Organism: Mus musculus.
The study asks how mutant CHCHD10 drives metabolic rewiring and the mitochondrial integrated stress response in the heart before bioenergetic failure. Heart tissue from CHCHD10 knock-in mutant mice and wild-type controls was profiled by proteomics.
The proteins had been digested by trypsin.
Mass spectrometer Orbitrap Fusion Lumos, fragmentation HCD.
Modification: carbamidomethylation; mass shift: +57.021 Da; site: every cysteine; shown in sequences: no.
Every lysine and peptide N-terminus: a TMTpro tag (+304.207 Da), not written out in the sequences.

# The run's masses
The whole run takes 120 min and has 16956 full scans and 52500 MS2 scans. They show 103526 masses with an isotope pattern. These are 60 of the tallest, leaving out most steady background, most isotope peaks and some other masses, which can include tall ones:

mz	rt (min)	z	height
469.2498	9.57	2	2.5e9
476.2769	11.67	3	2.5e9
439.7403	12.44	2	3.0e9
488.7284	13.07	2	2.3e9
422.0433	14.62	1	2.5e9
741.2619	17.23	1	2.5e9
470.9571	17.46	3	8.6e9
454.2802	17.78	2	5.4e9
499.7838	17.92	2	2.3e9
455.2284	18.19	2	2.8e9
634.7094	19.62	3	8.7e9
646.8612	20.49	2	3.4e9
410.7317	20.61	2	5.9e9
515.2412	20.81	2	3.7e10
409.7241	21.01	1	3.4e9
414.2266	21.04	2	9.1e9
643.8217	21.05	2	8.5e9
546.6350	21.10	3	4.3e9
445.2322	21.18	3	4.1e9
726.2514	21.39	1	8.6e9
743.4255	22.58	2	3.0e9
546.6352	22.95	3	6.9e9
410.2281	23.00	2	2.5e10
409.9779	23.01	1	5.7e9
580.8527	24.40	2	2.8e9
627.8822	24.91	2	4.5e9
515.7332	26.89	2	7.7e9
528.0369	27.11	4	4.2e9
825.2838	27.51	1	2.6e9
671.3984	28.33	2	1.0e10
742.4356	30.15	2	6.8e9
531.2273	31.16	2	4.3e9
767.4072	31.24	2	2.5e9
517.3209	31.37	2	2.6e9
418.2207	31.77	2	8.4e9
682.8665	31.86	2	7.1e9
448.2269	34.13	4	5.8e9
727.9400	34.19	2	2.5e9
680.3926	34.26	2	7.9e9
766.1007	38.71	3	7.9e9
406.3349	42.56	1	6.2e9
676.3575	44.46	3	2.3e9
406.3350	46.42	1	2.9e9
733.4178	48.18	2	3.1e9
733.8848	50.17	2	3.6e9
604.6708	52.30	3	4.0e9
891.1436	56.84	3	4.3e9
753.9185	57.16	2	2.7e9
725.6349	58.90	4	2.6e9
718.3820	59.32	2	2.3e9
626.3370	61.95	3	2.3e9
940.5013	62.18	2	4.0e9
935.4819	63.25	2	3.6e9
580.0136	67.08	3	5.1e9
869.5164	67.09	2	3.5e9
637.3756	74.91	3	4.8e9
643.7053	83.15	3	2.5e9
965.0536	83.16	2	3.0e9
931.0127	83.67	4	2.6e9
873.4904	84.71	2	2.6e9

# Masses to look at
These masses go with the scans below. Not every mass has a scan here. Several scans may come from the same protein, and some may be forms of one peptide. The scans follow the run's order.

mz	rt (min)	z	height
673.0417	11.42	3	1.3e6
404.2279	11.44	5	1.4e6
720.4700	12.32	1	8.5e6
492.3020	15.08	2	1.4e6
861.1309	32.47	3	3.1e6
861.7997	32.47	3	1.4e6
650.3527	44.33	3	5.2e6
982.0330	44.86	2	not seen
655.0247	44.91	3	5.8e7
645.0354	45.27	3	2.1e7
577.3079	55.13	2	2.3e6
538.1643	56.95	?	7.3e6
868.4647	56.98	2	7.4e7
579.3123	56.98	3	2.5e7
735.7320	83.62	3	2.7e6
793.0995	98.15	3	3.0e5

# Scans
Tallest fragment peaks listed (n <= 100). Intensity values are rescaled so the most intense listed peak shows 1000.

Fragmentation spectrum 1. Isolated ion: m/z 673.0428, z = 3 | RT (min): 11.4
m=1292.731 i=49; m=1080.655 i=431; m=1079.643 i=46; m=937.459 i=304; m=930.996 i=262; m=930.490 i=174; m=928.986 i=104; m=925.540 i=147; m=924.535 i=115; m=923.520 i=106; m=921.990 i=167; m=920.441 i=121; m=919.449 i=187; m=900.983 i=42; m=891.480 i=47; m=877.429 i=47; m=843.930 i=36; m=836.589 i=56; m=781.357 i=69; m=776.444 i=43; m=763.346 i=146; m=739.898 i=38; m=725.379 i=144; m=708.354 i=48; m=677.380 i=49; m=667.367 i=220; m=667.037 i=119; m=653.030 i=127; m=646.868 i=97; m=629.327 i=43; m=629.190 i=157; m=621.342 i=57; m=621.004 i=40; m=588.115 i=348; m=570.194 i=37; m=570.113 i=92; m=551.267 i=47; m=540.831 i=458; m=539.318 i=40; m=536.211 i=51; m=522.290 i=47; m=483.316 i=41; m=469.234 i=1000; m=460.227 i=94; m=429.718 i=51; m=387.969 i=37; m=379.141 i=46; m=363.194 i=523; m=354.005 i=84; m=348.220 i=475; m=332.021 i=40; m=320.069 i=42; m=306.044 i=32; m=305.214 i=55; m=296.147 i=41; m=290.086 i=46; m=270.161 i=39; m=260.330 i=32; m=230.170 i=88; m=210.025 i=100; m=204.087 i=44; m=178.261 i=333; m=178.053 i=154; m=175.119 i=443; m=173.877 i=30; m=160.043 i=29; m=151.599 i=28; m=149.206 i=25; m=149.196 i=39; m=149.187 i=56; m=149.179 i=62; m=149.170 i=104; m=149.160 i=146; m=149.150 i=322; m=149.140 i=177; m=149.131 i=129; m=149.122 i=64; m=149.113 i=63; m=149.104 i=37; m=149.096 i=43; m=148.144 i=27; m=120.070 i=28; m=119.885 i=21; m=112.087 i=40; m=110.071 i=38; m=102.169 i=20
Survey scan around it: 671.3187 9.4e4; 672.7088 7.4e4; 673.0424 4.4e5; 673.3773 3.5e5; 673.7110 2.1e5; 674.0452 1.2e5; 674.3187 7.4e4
Best match: VKEDPDGEHARR
How sure: 0.99
From: Heterogeneous nuclear ribonucleoprotein M (Hnrnpm, Q9D0E1)
Annotated peaks: [(175.12, "y1 +R"), (539.32, "y4 +HAR"), (270.16, "y4++"), (725.38, "y6 +GE"), (363.19, "y6++"), (937.46, "y8 +PD"), (469.23, "y8++"), (836.59, "b2 +VK"), (483.32, "b3++ +E"), (1080.66, "b4 +D"), (540.83, "b4++"), (1292.73, "b6 +PD"), (646.87, "b6++"), (739.90, "b8++ +GE"), (921.99, "b11++ +HAR"), (522.29, "y4-NH3"), (708.35, "y6-NH3"), (919.45, "y8-H2O"), (920.44, "y8-NH3"), (460.23, "y8-H2O++"), (667.04, "parent-H2O+++"), (667.37, "parent-NH3+++"), (536.21, "int. PDGEH"), (677.38, "int. KED"), (110.07, "Imm-H"), (112.09, "Imm-R-NH3"), (305.21, "cleaved tag")]

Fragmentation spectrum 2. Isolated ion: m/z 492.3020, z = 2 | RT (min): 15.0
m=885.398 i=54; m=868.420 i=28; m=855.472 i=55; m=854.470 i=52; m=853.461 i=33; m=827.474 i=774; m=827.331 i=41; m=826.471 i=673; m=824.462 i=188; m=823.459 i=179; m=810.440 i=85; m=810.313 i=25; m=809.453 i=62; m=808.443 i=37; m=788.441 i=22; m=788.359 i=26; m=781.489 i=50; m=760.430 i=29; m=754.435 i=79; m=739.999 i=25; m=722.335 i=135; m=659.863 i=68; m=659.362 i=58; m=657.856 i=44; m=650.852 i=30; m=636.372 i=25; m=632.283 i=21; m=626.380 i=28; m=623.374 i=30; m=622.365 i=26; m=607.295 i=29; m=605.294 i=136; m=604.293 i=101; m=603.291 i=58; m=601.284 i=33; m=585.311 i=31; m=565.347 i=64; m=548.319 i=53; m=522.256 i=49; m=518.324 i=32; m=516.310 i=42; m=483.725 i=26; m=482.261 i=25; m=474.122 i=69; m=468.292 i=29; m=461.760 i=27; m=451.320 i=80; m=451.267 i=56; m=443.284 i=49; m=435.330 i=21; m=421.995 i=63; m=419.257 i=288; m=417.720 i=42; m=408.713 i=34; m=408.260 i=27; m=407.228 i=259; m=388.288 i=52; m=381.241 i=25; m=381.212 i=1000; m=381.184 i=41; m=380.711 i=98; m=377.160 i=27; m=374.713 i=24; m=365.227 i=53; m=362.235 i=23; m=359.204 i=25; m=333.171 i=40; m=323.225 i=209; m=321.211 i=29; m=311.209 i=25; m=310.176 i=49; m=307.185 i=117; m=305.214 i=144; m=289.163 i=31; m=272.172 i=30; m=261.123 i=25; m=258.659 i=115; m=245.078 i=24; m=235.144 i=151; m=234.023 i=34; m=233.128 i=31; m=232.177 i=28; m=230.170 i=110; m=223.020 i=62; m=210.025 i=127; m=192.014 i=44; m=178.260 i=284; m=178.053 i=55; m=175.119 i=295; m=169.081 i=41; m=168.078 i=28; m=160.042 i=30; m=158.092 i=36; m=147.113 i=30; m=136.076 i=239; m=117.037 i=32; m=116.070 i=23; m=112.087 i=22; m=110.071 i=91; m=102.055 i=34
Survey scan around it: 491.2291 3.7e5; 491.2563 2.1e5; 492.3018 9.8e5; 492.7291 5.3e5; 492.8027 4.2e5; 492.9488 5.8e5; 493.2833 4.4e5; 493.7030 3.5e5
Best match: GGPPPVR
How sure: 0.85
Other contenders: something unlisted, probability 0.15
From: Amine oxidase [copper-containing] 3 (Aoc3, O70423) (or a close relative)
Annotated peaks: [(175.12, "y1 +R"), (468.29, "y4 +PPV"), (565.35, "y5 +P"), (622.37, "y6 +G"), (362.24, "b1 +G"), (419.26, "b2 +G"), (516.31, "b3 +P"), (158.09, "y1-NH3"), (451.27, "y4-NH3"), (548.32, "y5-NH3"), (112.09, "Imm-R-NH3"), (305.21, "cleaved tag")]

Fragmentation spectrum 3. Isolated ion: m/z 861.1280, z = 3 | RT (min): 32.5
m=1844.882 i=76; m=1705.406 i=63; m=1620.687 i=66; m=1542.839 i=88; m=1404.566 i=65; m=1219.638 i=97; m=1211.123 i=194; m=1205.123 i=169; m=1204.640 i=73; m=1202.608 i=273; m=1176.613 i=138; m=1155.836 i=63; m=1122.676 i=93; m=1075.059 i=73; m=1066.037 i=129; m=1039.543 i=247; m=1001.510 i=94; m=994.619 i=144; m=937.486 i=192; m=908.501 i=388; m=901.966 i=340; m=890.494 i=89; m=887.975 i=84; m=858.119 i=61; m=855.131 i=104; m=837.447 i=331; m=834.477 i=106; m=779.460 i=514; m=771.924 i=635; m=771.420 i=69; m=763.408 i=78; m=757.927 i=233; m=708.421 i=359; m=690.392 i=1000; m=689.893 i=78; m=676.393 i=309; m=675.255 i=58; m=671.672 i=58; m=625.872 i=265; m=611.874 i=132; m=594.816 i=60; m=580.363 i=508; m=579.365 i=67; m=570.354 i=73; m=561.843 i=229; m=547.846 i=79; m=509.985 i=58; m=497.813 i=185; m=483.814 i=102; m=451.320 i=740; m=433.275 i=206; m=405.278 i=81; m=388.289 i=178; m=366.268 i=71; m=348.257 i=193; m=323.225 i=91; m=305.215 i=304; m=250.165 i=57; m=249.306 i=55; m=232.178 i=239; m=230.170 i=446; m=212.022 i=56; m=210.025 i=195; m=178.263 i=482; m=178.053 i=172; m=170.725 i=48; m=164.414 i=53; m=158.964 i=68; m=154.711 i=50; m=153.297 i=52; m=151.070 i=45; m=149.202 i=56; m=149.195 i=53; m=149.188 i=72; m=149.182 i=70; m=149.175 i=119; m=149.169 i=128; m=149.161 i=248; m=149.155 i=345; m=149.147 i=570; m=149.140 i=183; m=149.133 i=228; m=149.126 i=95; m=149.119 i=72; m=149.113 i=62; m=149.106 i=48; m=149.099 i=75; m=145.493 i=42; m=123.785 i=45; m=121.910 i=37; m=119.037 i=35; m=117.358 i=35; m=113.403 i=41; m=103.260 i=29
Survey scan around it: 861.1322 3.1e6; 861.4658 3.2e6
Best match: QKEQQEYMEAQEK
How sure: 0.99
From: Guanylate-binding protein 6 (Gbp6, A0A0G2JDV3)
Annotated peaks: [(451.32, "y1 +K"), (580.36, "y2 +E"), (708.42, "y3 +Q"), (779.46, "y4 +A"), (908.50, "y5 +E"), (1039.54, "y6 +M"), (1202.61, "y7 +Y"), (1075.06, "y12++"), (433.28, "b1 +Q"), (994.62, "b3 +KE"), (497.81, "b3++"), (1122.68, "b4 +Q"), (561.84, "b4++"), (625.87, "b5++ +Q"), (690.39, "b6++ +E"), (1542.84, "b7 +Y"), (771.92, "b7++"), (837.45, "b8++ +M"), (901.97, "b9++ +E"), (937.49, "b10++ +A"), (1001.51, "b11++ +Q"), (1066.04, "b12++ +E"), (890.49, "y5-H2O"), (763.41, "b7-NH3++"), (405.28, "a1"), (855.13, "parent-H2O+++"), (305.22, "cleaved tag")]

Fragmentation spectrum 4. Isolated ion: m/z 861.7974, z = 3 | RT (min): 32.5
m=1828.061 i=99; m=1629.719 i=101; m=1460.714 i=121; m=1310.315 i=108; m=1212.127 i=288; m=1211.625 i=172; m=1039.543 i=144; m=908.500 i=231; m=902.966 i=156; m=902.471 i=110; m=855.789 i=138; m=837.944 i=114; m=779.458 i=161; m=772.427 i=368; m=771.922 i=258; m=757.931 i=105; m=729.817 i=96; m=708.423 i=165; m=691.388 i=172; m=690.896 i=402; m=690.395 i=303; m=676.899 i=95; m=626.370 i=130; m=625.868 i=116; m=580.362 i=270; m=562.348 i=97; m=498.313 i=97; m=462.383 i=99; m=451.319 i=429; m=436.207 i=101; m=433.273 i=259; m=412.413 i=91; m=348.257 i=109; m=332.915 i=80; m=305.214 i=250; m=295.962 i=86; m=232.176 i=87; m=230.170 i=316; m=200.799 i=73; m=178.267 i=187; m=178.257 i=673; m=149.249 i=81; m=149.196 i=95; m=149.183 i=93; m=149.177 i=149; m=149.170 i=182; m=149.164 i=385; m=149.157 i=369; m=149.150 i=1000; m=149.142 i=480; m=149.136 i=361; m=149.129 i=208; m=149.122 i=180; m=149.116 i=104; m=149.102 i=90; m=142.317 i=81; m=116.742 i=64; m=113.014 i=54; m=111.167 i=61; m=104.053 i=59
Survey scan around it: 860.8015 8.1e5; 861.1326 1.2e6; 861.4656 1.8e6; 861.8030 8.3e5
Best match: QKEQQEYMEAQEK at M+2
How sure: 0.95
From: Guanylate-binding protein 6 (Gbp6, A0A0G2JDV3)
Annotated peaks: [(451.32, "y1 +K"), (580.36, "y2 +E"), (708.42, "y3 +Q"), (779.46, "y4 +A"), (908.50, "y5 +E"), (1039.54, "y6 +M"), (433.27, "b1 +Q"), (625.87, "b5++"), (690.40, "b6++ +E"), (771.92, "b7++ +Y"), (562.35, "y2-H2O"), (691.39, "y3-NH3"), (104.05, "Imm-M"), (305.21, "cleaved tag"), (626.37, "b5++ isotope"), (690.90, "b6++ isotope"), (772.43, "b7++ isotope")]

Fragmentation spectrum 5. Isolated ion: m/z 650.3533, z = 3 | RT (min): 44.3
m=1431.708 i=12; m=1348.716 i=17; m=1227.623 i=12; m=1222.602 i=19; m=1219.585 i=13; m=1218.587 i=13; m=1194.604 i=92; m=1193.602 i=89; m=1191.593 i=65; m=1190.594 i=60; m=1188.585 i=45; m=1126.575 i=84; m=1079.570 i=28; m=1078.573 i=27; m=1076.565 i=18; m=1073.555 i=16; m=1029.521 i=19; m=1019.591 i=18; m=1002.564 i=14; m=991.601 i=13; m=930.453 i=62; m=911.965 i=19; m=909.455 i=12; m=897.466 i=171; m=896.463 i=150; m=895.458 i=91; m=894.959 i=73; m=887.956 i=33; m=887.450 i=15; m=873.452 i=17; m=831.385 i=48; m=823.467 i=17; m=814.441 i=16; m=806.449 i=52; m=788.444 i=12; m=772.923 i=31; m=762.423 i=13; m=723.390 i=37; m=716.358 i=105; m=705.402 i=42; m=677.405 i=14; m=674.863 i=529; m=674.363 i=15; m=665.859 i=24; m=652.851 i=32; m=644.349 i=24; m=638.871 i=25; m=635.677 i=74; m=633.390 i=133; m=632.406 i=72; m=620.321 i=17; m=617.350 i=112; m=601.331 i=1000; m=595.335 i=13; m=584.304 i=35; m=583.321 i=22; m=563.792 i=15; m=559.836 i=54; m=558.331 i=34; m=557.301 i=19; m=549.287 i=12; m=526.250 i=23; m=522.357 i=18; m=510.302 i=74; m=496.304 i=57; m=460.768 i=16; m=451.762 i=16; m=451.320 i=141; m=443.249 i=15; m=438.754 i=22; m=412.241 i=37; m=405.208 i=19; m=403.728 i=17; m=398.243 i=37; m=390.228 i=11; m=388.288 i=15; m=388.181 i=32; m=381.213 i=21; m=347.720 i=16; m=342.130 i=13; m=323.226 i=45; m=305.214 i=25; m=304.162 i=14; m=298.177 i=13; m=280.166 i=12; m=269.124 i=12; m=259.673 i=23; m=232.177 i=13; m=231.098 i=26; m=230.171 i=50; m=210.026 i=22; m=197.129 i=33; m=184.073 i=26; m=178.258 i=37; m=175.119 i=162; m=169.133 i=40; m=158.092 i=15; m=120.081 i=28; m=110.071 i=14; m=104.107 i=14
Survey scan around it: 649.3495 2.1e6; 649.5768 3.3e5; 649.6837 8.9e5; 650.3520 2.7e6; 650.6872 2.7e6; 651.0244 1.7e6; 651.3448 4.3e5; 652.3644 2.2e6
Best match: GRGFTPVVDDPVTER
How sure: 0.99
From: Nebulette (Nebl, B7ZCI2)
Annotated peaks: [(175.12, "y1 +R"), (304.16, "y2 +E"), (405.21, "y3 +T"), (601.33, "y5 +PV"), (716.36, "y6 +D"), (831.39, "y7 +D"), (930.45, "y8 +V"), (1029.52, "y9 +V"), (1126.58, "y10 +P"), (563.79, "y10++"), (1227.62, "y11 +T"), (1431.71, "y13 +GF"), (259.67, "b2++ +GR"), (412.24, "b5++ +GFT"), (460.77, "b6++ +P"), (1019.59, "b7 +V"), (510.30, "b7++"), (559.84, "b8++ +V"), (617.35, "b9++ +D"), (1348.72, "b10 +D"), (674.86, "b10++"), (723.39, "b11++ +P"), (772.92, "b12++ +V"), (158.09, "y1-NH3"), (388.18, "y3-NH3"), (583.32, "y5-H2O"), (584.30, "y5-NH3"), (558.33, "b3-NH3"), (705.40, "b4-NH3"), (806.45, "b5-NH3"), (403.73, "b5-NH3++"), (451.76, "b6-H2O++"), (1002.56, "b7-NH3"), (665.86, "b10-H2O++"), (814.44, "b13-H2O++"), (991.60, "a7"), (644.35, "parent-H2O+++"), (169.13, "int. PV-CO"), (197.13, "int. PV"), (231.10, "int. TE"), (280.17, "int. TPV-H2O"), (298.18, "int. TPV"), (526.25, "int. PVVDD"), (120.08, "Imm-F"), (305.21, "cleaved tag")]

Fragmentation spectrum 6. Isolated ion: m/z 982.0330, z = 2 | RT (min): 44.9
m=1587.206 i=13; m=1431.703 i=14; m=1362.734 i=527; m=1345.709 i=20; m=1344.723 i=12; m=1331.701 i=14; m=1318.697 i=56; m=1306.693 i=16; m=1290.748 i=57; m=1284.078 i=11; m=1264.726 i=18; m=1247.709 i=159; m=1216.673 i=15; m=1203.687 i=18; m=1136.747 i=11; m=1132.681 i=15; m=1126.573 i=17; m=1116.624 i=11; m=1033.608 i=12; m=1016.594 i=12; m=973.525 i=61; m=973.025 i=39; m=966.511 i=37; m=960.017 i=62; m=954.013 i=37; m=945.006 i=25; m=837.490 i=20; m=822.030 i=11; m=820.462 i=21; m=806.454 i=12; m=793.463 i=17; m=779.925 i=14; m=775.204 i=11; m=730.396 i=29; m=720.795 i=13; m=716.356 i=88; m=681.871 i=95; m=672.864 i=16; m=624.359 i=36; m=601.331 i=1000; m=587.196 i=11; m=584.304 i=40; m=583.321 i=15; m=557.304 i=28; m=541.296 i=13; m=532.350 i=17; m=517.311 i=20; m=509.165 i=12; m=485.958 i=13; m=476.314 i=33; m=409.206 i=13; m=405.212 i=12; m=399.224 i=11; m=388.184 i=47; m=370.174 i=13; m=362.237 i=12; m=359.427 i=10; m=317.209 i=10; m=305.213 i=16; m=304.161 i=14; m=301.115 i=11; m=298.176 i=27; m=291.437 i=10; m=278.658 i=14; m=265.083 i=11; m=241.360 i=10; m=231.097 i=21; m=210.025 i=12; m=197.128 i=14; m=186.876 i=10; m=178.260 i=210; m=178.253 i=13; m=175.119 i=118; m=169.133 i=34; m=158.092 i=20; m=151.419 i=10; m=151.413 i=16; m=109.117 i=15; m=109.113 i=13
Against scan 5, the neutral mass is about 14.01 Da heavier. Recurring here: scan 5's y1, y2, y3, y5, y6, y10 and y13. Shifted by that mass, divided by the ion's charge: scan 5's b7 to 1033.61, b7++ to 517.31, b9++ to 624.36, b10 to 1362.73, b10++ to 681.87.
Best match: GR[Methyl]GFTPVVDDPVTER
How sure: 0.90
From: Nebulette (Nebl, B7ZCI2)
Annotated peaks: [(175.12, "y1 +R"), (304.16, "y2 +E"), (405.21, "y3 +T"), (601.33, "y5 +PV"), (716.36, "y6 +D"), (1126.57, "y10"), (1431.70, "y13 +GFT"), (362.24, "b1 +G"), (532.35, "b2 +R[Methyl]"), (837.49, "b5 +GFT"), (1033.61, "b7 +PV"), (517.31, "b7++"), (1132.68, "b8 +V"), (1247.71, "b9 +D"), (624.36, "b9++"), (1362.73, "b10 +D"), (681.87, "b10++"), (730.40, "b11++ +P"), (779.93, "b12++ +V"), (158.09, "y1-NH3"), (388.18, "y3-NH3"), (583.32, "y5-H2O"), (584.30, "y5-NH3"), (820.46, "b5-NH3"), (1016.59, "b7-NH3"), (1344.72, "b10-H2O"), (1345.71, "b10-NH3"), (672.86, "b10-H2O++"), (973.03, "parent-H2O++"), (973.53, "parent-NH3++"), (169.13, "int. PV-CO"), (197.13, "int. PV"), (231.10, "int. TE"), (298.18, "int. TPV"), (305.21, "cleaved tag")]

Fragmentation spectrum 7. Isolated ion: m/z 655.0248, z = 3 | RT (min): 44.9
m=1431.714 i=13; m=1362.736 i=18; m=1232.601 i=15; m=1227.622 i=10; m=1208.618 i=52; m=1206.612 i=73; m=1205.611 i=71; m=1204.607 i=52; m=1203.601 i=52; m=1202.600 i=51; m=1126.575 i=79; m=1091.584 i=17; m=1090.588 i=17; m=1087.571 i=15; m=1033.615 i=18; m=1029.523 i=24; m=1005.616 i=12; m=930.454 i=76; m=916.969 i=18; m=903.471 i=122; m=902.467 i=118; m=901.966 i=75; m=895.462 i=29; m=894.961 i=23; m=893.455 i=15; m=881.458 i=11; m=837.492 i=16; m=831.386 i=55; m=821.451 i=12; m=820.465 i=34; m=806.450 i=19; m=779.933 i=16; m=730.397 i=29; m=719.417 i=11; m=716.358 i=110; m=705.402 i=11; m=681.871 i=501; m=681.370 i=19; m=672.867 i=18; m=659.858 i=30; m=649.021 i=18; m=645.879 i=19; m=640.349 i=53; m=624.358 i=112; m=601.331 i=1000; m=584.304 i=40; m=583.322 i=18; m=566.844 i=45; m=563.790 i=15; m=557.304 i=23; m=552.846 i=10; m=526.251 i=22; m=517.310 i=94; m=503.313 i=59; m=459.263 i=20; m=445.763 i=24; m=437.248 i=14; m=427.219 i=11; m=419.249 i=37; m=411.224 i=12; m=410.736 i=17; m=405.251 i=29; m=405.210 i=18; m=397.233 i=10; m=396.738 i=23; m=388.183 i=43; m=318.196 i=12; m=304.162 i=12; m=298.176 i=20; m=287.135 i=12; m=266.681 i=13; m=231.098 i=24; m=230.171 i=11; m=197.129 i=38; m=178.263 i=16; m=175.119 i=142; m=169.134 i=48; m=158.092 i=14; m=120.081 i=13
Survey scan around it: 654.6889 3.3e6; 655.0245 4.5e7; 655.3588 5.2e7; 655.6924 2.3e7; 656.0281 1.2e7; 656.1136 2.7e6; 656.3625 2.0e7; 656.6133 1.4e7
Same neutral mass as scan 6, at another charge and at about the same time. The peaks in common include scan 6's b12++, y1, y2, y3, y5, y6, y10 and y13.
Best match: GR[Methyl]GFTPVVDDPVTER
How sure: 0.90
From: Nebulette (Nebl, B7ZCI2)
Annotated peaks: [(175.12, "y1 +R"), (304.16, "y2 +E"), (405.21, "y3 +T"), (601.33, "y5 +PV"), (716.36, "y6 +D"), (831.39, "y7 +D"), (930.45, "y8 +V"), (1029.52, "y9 +V"), (1126.58, "y10 +P"), (563.79, "y10++"), (1227.62, "y11 +T"), (1431.71, "y13 +GF"), (266.68, "b2++ +GR[Methyl]"), (837.49, "b5 +GFT"), (419.25, "b5++"), (1033.62, "b7 +PV"), (517.31, "b7++"), (566.84, "b8++ +V"), (624.36, "b9++ +D"), (1362.74, "b10 +D"), (681.87, "b10++"), (730.40, "b11++ +P"), (779.93, "b12++ +V"), (158.09, "y1-NH3"), (287.14, "y2-NH3"), (388.18, "y3-NH3"), (583.32, "y5-H2O"), (584.30, "y5-NH3"), (719.42, "b4-NH3"), (820.47, "b5-NH3"), (410.74, "b5-NH3++"), (459.26, "b6-NH3++"), (672.87, "b10-H2O++"), (821.45, "b13-H2O++"), (1005.62, "a7"), (649.02, "parent-H2O+++"), (169.13, "int. PV-CO"), (197.13, "int. PV"), (231.10, "int. TE"), (298.18, "int. TPV"), (411.22, "int. PVVD"), (427.22, "int. PVTE"), (526.25, "int. PVVDD"), (120.08, "Imm-F")]

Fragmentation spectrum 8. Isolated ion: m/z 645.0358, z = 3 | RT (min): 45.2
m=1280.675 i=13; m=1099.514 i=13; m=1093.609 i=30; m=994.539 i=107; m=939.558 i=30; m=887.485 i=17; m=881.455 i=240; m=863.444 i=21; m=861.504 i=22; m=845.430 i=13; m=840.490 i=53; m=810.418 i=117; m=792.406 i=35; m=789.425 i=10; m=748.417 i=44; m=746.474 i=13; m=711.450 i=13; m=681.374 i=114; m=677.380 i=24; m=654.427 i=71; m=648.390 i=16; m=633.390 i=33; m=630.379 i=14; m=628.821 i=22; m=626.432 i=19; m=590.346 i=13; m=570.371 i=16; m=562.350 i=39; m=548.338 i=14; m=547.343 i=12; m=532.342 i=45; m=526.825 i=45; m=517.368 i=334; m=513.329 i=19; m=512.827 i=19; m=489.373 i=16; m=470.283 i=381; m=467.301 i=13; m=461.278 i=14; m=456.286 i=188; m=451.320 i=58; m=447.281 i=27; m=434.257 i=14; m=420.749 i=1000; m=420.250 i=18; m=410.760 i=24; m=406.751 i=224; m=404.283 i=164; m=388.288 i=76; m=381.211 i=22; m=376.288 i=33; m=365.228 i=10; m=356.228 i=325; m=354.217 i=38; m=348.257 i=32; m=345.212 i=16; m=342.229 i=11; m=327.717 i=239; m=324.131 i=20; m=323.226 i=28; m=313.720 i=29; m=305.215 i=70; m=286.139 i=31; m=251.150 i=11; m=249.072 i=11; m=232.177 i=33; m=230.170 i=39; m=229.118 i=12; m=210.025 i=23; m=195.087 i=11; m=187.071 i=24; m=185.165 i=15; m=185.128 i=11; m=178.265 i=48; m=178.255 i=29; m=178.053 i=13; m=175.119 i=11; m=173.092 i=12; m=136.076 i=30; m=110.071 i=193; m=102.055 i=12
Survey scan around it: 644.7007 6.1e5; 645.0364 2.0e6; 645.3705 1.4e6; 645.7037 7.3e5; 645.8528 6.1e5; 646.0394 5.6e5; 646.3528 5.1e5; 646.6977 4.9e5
Best match: VLHGEVIAEKDD
How sure: 0.99
From: Very-long-chain (3R)-3-hydroxyacyl-CoA dehydratase 1 (Hacd1, Q9QY80)
Annotated peaks: [(249.07, "y2 +DD"), (681.37, "y3 +K"), (810.42, "y4 +E"), (881.46, "y5 +A"), (994.54, "y6 +I"), (1093.61, "y7 +V"), (404.28, "b1 +V"), (517.37, "b2 +L"), (654.43, "b3 +H"), (327.72, "b3++"), (711.45, "b4 +G"), (356.23, "b4++"), (840.49, "b5 +E"), (420.75, "b5++"), (939.56, "b6 +V"), (470.28, "b6++"), (526.83, "b7++ +I"), (562.35, "b8++ +A"), (792.41, "y4-H2O"), (863.44, "y5-H2O"), (461.28, "b6-H2O++"), (376.29, "a1"), (489.37, "a2"), (626.43, "a3"), (185.13, "int. IA"), (187.07, "int. GE"), (195.09, "int. HG"), (229.12, "int. EV"), (251.15, "int. LH"), (286.14, "int. GEV"), (324.13, "int. HGE"), (548.34, "int. KD"), (633.39, "int. AEK"), (677.38, "int. EKD"), (746.47, "int. IAEK"), (748.42, "int. AEKD"), (102.06, "Imm-E"), (110.07, "Imm-H"), (305.22, "cleaved tag")]

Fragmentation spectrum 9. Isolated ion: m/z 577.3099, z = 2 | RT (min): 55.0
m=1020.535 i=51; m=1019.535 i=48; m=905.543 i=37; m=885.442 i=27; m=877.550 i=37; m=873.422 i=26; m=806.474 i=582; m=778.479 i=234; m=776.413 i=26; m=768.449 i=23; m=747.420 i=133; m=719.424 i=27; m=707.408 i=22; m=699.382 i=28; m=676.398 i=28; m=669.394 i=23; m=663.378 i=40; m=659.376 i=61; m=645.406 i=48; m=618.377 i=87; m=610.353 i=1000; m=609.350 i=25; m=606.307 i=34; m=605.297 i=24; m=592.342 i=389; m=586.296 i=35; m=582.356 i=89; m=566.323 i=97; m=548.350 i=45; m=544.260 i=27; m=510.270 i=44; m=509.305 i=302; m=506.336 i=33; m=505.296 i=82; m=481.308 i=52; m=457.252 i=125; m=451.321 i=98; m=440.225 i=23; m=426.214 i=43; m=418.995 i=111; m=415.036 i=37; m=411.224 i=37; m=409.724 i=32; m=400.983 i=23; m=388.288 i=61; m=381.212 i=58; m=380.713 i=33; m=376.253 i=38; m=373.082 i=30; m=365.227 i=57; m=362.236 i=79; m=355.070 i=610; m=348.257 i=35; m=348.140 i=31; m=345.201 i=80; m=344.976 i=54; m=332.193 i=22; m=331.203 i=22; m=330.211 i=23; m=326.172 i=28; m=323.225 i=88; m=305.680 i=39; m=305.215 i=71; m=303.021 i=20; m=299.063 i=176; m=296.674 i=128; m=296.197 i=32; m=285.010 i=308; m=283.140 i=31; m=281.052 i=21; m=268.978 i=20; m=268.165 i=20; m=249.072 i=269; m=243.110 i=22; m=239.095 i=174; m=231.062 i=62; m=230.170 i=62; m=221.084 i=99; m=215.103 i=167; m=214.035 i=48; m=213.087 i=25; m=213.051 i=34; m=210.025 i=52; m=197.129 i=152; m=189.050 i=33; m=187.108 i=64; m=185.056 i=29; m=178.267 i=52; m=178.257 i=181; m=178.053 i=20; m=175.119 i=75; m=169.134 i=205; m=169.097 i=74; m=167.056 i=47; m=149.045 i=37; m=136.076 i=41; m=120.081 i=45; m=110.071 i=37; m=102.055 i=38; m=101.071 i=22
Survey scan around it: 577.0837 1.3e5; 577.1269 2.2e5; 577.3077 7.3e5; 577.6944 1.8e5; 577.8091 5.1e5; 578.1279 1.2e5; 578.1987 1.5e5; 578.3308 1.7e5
Best match: GFTPVVDD
How sure: 0.98
From: Nebulette (Nebl, B7ZCI2)
Annotated peaks: [(249.07, "y2 +DD"), (348.14, "y3 +V"), (544.26, "y5 +PV"), (362.24, "b1 +G"), (509.31, "b2 +F"), (610.35, "b3 +T"), (707.41, "b4 +P"), (806.47, "b5 +V"), (905.54, "b6 +V"), (231.06, "y2-H2O"), (592.34, "b3-H2O"), (481.31, "a2"), (582.36, "a3"), (778.48, "a5"), (877.55, "a6"), (296.20, "int. PVV"), (411.22, "int. PVVD"), (120.08, "Imm-F"), (305.22, "cleaved tag")]

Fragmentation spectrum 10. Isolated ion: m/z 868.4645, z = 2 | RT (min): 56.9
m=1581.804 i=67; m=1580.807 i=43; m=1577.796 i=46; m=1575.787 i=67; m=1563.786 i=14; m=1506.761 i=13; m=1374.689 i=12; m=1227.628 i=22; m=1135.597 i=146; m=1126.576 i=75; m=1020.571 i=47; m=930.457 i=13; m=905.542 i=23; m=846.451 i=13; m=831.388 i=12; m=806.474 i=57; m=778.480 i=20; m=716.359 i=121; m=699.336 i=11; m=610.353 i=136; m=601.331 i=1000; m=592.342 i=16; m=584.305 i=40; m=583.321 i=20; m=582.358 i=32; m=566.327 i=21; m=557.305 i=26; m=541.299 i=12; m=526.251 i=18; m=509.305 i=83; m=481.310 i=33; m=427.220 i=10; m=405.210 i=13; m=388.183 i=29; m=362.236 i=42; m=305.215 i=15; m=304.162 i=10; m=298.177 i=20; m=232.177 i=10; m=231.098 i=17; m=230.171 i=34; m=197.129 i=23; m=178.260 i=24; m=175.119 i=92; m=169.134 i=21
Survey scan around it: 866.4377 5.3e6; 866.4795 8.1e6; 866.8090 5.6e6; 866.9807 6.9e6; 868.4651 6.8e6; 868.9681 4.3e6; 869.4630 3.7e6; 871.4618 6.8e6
Against scan 5, the neutral mass is about 213.12 Da lighter. The peaks in common include scan 5's y2, y3, y5, y6, y7, y8, y10 and y11. Shifted by that mass: that scan's b7 to 806.47 (b5 here), b10 to 1135.60 (b8 here).
Best match: GFTPVVDDPVTER
How sure: 0.99
From: Nebulette (Nebl, B7ZCI2)
Annotated peaks: [(175.12, "y1 +R"), (304.16, "y2 +E"), (405.21, "y3 +T"), (601.33, "y5 +PV"), (716.36, "y6 +D"), (831.39, "y7 +D"), (930.46, "y8 +V"), (1126.58, "y10 +PV"), (1227.63, "y11 +T"), (1374.69, "y12 +F"), (362.24, "b1 +G"), (509.31, "b2 +F"), (610.35, "b3 +T"), (806.47, "b5 +PV"), (905.54, "b6 +V"), (1020.57, "b7 +D"), (1135.60, "b8 +D"), (388.18, "y3-NH3"), (583.32, "y5-H2O"), (584.31, "y5-NH3"), (699.34, "y6-NH3"), (592.34, "b3-H2O"), (481.31, "a2"), (582.36, "a3"), (778.48, "a5"), (169.13, "int. PV-CO"), (197.13, "int. PV"), (231.10, "int. TE"), (298.18, "int. TPV"), (427.22, "int. PVTE"), (526.25, "int. PVVDD"), (305.22, "cleaved tag")]

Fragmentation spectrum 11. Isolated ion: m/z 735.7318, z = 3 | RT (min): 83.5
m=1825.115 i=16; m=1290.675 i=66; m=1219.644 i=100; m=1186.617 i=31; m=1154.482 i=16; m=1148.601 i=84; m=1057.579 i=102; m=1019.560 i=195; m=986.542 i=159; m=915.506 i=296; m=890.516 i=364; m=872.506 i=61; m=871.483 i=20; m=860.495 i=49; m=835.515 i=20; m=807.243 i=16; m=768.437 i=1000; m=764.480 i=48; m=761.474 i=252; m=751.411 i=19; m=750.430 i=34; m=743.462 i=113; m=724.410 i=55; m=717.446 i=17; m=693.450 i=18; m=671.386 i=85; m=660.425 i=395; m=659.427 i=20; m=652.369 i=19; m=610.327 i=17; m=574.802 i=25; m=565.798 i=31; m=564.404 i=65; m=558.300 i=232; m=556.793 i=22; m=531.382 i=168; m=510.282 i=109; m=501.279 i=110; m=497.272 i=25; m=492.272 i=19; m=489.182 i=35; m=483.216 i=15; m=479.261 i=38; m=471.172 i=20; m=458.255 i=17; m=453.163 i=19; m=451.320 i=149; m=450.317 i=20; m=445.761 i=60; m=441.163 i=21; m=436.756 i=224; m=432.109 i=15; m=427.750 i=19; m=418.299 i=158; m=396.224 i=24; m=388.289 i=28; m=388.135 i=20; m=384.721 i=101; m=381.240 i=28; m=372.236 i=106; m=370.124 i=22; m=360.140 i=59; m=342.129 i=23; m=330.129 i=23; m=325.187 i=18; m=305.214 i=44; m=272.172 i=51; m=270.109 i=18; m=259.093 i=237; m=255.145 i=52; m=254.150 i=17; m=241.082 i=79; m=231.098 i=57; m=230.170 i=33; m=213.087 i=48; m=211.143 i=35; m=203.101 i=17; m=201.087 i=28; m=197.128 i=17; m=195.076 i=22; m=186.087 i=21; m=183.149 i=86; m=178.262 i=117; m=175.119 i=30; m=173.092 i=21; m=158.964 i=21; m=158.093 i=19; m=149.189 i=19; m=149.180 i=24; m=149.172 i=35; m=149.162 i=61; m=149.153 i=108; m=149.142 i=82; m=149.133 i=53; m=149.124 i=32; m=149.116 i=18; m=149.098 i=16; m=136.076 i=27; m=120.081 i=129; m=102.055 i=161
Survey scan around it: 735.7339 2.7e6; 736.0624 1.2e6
Best match: LLETEEEAAFPLGGATPR
How sure: 0.99
From: Amine oxidase [copper-containing] 3 (Aoc3, O70423)
Annotated peaks: [(175.12, "y1 +R"), (272.17, "y2 +P"), (501.28, "y5 +GAT"), (558.30, "y6 +G"), (671.39, "y7 +L"), (768.44, "y8 +P"), (384.72, "y8++"), (915.51, "y9 +F"), (458.26, "y9++"), (986.54, "y10 +A"), (1057.58, "y11 +A"), (1186.62, "y12 +E"), (418.30, "b1 +L"), (531.38, "b2 +L"), (660.43, "b3 +E"), (761.47, "b4 +T"), (890.52, "b5 +E"), (1019.56, "b6 +E"), (1148.60, "b7 +E"), (1219.64, "b8 +A"), (1290.68, "b9 +A"), (158.09, "y1-NH3"), (255.15, "y2-NH3"), (750.43, "y8-H2O"), (751.41, "y8-NH3"), (743.46, "b4-H2O"), (872.51, "b5-H2O"), (173.09, "int. AT"), (183.15, "int. PL-CO"), (186.09, "int. GGA"), (201.09, "int. EA"), (203.10, "int. ET-CO"), (211.14, "int. PL"), (213.09, "int. ET-H2O"), (231.10, "int. ET"), (241.08, "int. EE-H2O"), (259.09, "int. EE"), (325.19, "int. PLGG"), (330.13, "int. EEA"), (342.13, "int. ETE-H2O"), (360.14, "int. ETE"), (370.12, "int. EEE-H2O"), (388.14, "int. EEE"), (396.22, "int. PLGGA"), (489.18, "int. ETEE"), (497.27, "int. PLGGAT"), (102.06, "Imm-E"), (120.08, "Imm-F"), (305.21, "cleaved tag")]

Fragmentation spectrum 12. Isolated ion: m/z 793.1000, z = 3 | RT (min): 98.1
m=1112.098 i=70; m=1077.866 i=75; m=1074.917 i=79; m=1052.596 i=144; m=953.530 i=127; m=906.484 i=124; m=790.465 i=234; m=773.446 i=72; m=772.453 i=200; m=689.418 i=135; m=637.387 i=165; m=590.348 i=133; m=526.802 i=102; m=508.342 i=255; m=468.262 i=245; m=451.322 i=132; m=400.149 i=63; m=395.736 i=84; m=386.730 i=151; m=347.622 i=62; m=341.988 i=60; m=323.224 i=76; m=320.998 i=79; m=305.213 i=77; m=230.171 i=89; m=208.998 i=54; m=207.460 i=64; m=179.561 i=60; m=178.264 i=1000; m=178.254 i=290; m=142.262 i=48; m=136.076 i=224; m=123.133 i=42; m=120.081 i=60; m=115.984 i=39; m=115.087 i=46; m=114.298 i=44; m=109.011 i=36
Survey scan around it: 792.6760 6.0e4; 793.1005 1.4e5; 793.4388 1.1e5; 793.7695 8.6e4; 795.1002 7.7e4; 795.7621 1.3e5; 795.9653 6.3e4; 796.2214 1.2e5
Best match: VGEVTYVELLM[Oxidation]DAEGK
How sure: 0.99
From: Heterogeneous nuclear ribonucleoprotein M (Hnrnpm, Q9D0E1)
Annotated peaks: [(451.32, "y1 +K"), (508.34, "y2 +G"), (637.39, "y3 +E"), (590.35, "b3 +VGE"), (689.42, "b4 +V"), (790.47, "b5 +T"), (953.53, "b6 +Y"), (1052.60, "b7 +V"), (906.48, "y6-CH4SO"), (772.45, "b5-H2O"), (136.08, "Imm-Y"), (305.21, "cleaved tag")]

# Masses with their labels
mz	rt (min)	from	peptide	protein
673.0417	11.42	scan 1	VKEDPDGEHARR	Hnrnpm
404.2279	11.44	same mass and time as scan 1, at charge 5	VKEDPDGEHARR	Hnrnpm
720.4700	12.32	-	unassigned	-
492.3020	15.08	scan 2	GGPPPVR	Aoc3 (or a close relative)
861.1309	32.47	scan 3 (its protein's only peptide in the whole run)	QKEQQEYMEAQEK	Gbp6 (rests on one peptide)
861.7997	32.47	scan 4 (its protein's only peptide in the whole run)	QKEQQEYMEAQEK at M+2	Gbp6 (rests on one peptide)
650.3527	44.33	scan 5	GRGFTPVVDDPVTER	Nebl
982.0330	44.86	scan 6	GR[Methyl]GFTPVVDDPVTER	Nebl
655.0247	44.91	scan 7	GR[Methyl]GFTPVVDDPVTER	Nebl
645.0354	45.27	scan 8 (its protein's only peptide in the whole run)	VLHGEVIAEKDD	Hacd1 (rests on one peptide)
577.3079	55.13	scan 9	GFTPVVDD	Nebl
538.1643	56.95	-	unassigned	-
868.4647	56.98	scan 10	GFTPVVDDPVTER	Nebl
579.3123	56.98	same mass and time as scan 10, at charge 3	GFTPVVDDPVTER	Nebl
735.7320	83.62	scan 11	LLETEEEAAFPLGGATPR	Aoc3
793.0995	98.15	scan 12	VGEVTYVELLM[Oxidation]DAEGK	Hnrnpm

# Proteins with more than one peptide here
- Scans 1 and 12: 2 peptides of Heterogeneous nuclear ribonucleoprotein M (Hnrnpm, Q9D0E1). These scans cover residues 94-109 and 143-154 of its 729 residues.
- Scans 2 and 11: 2 peptides of Amine oxidase [copper-containing] 3 (Aoc3, O70423). These scans cover residues 116-122 and 568-585 of its 765 residues. 1 of the peptides could also come from a close relative.
- Scans 5, 6, 7, 9 and 10: 3 peptides of Nebulette (Nebl, B7ZCI2). These scans cover residues 794-808 of its 1014 residues.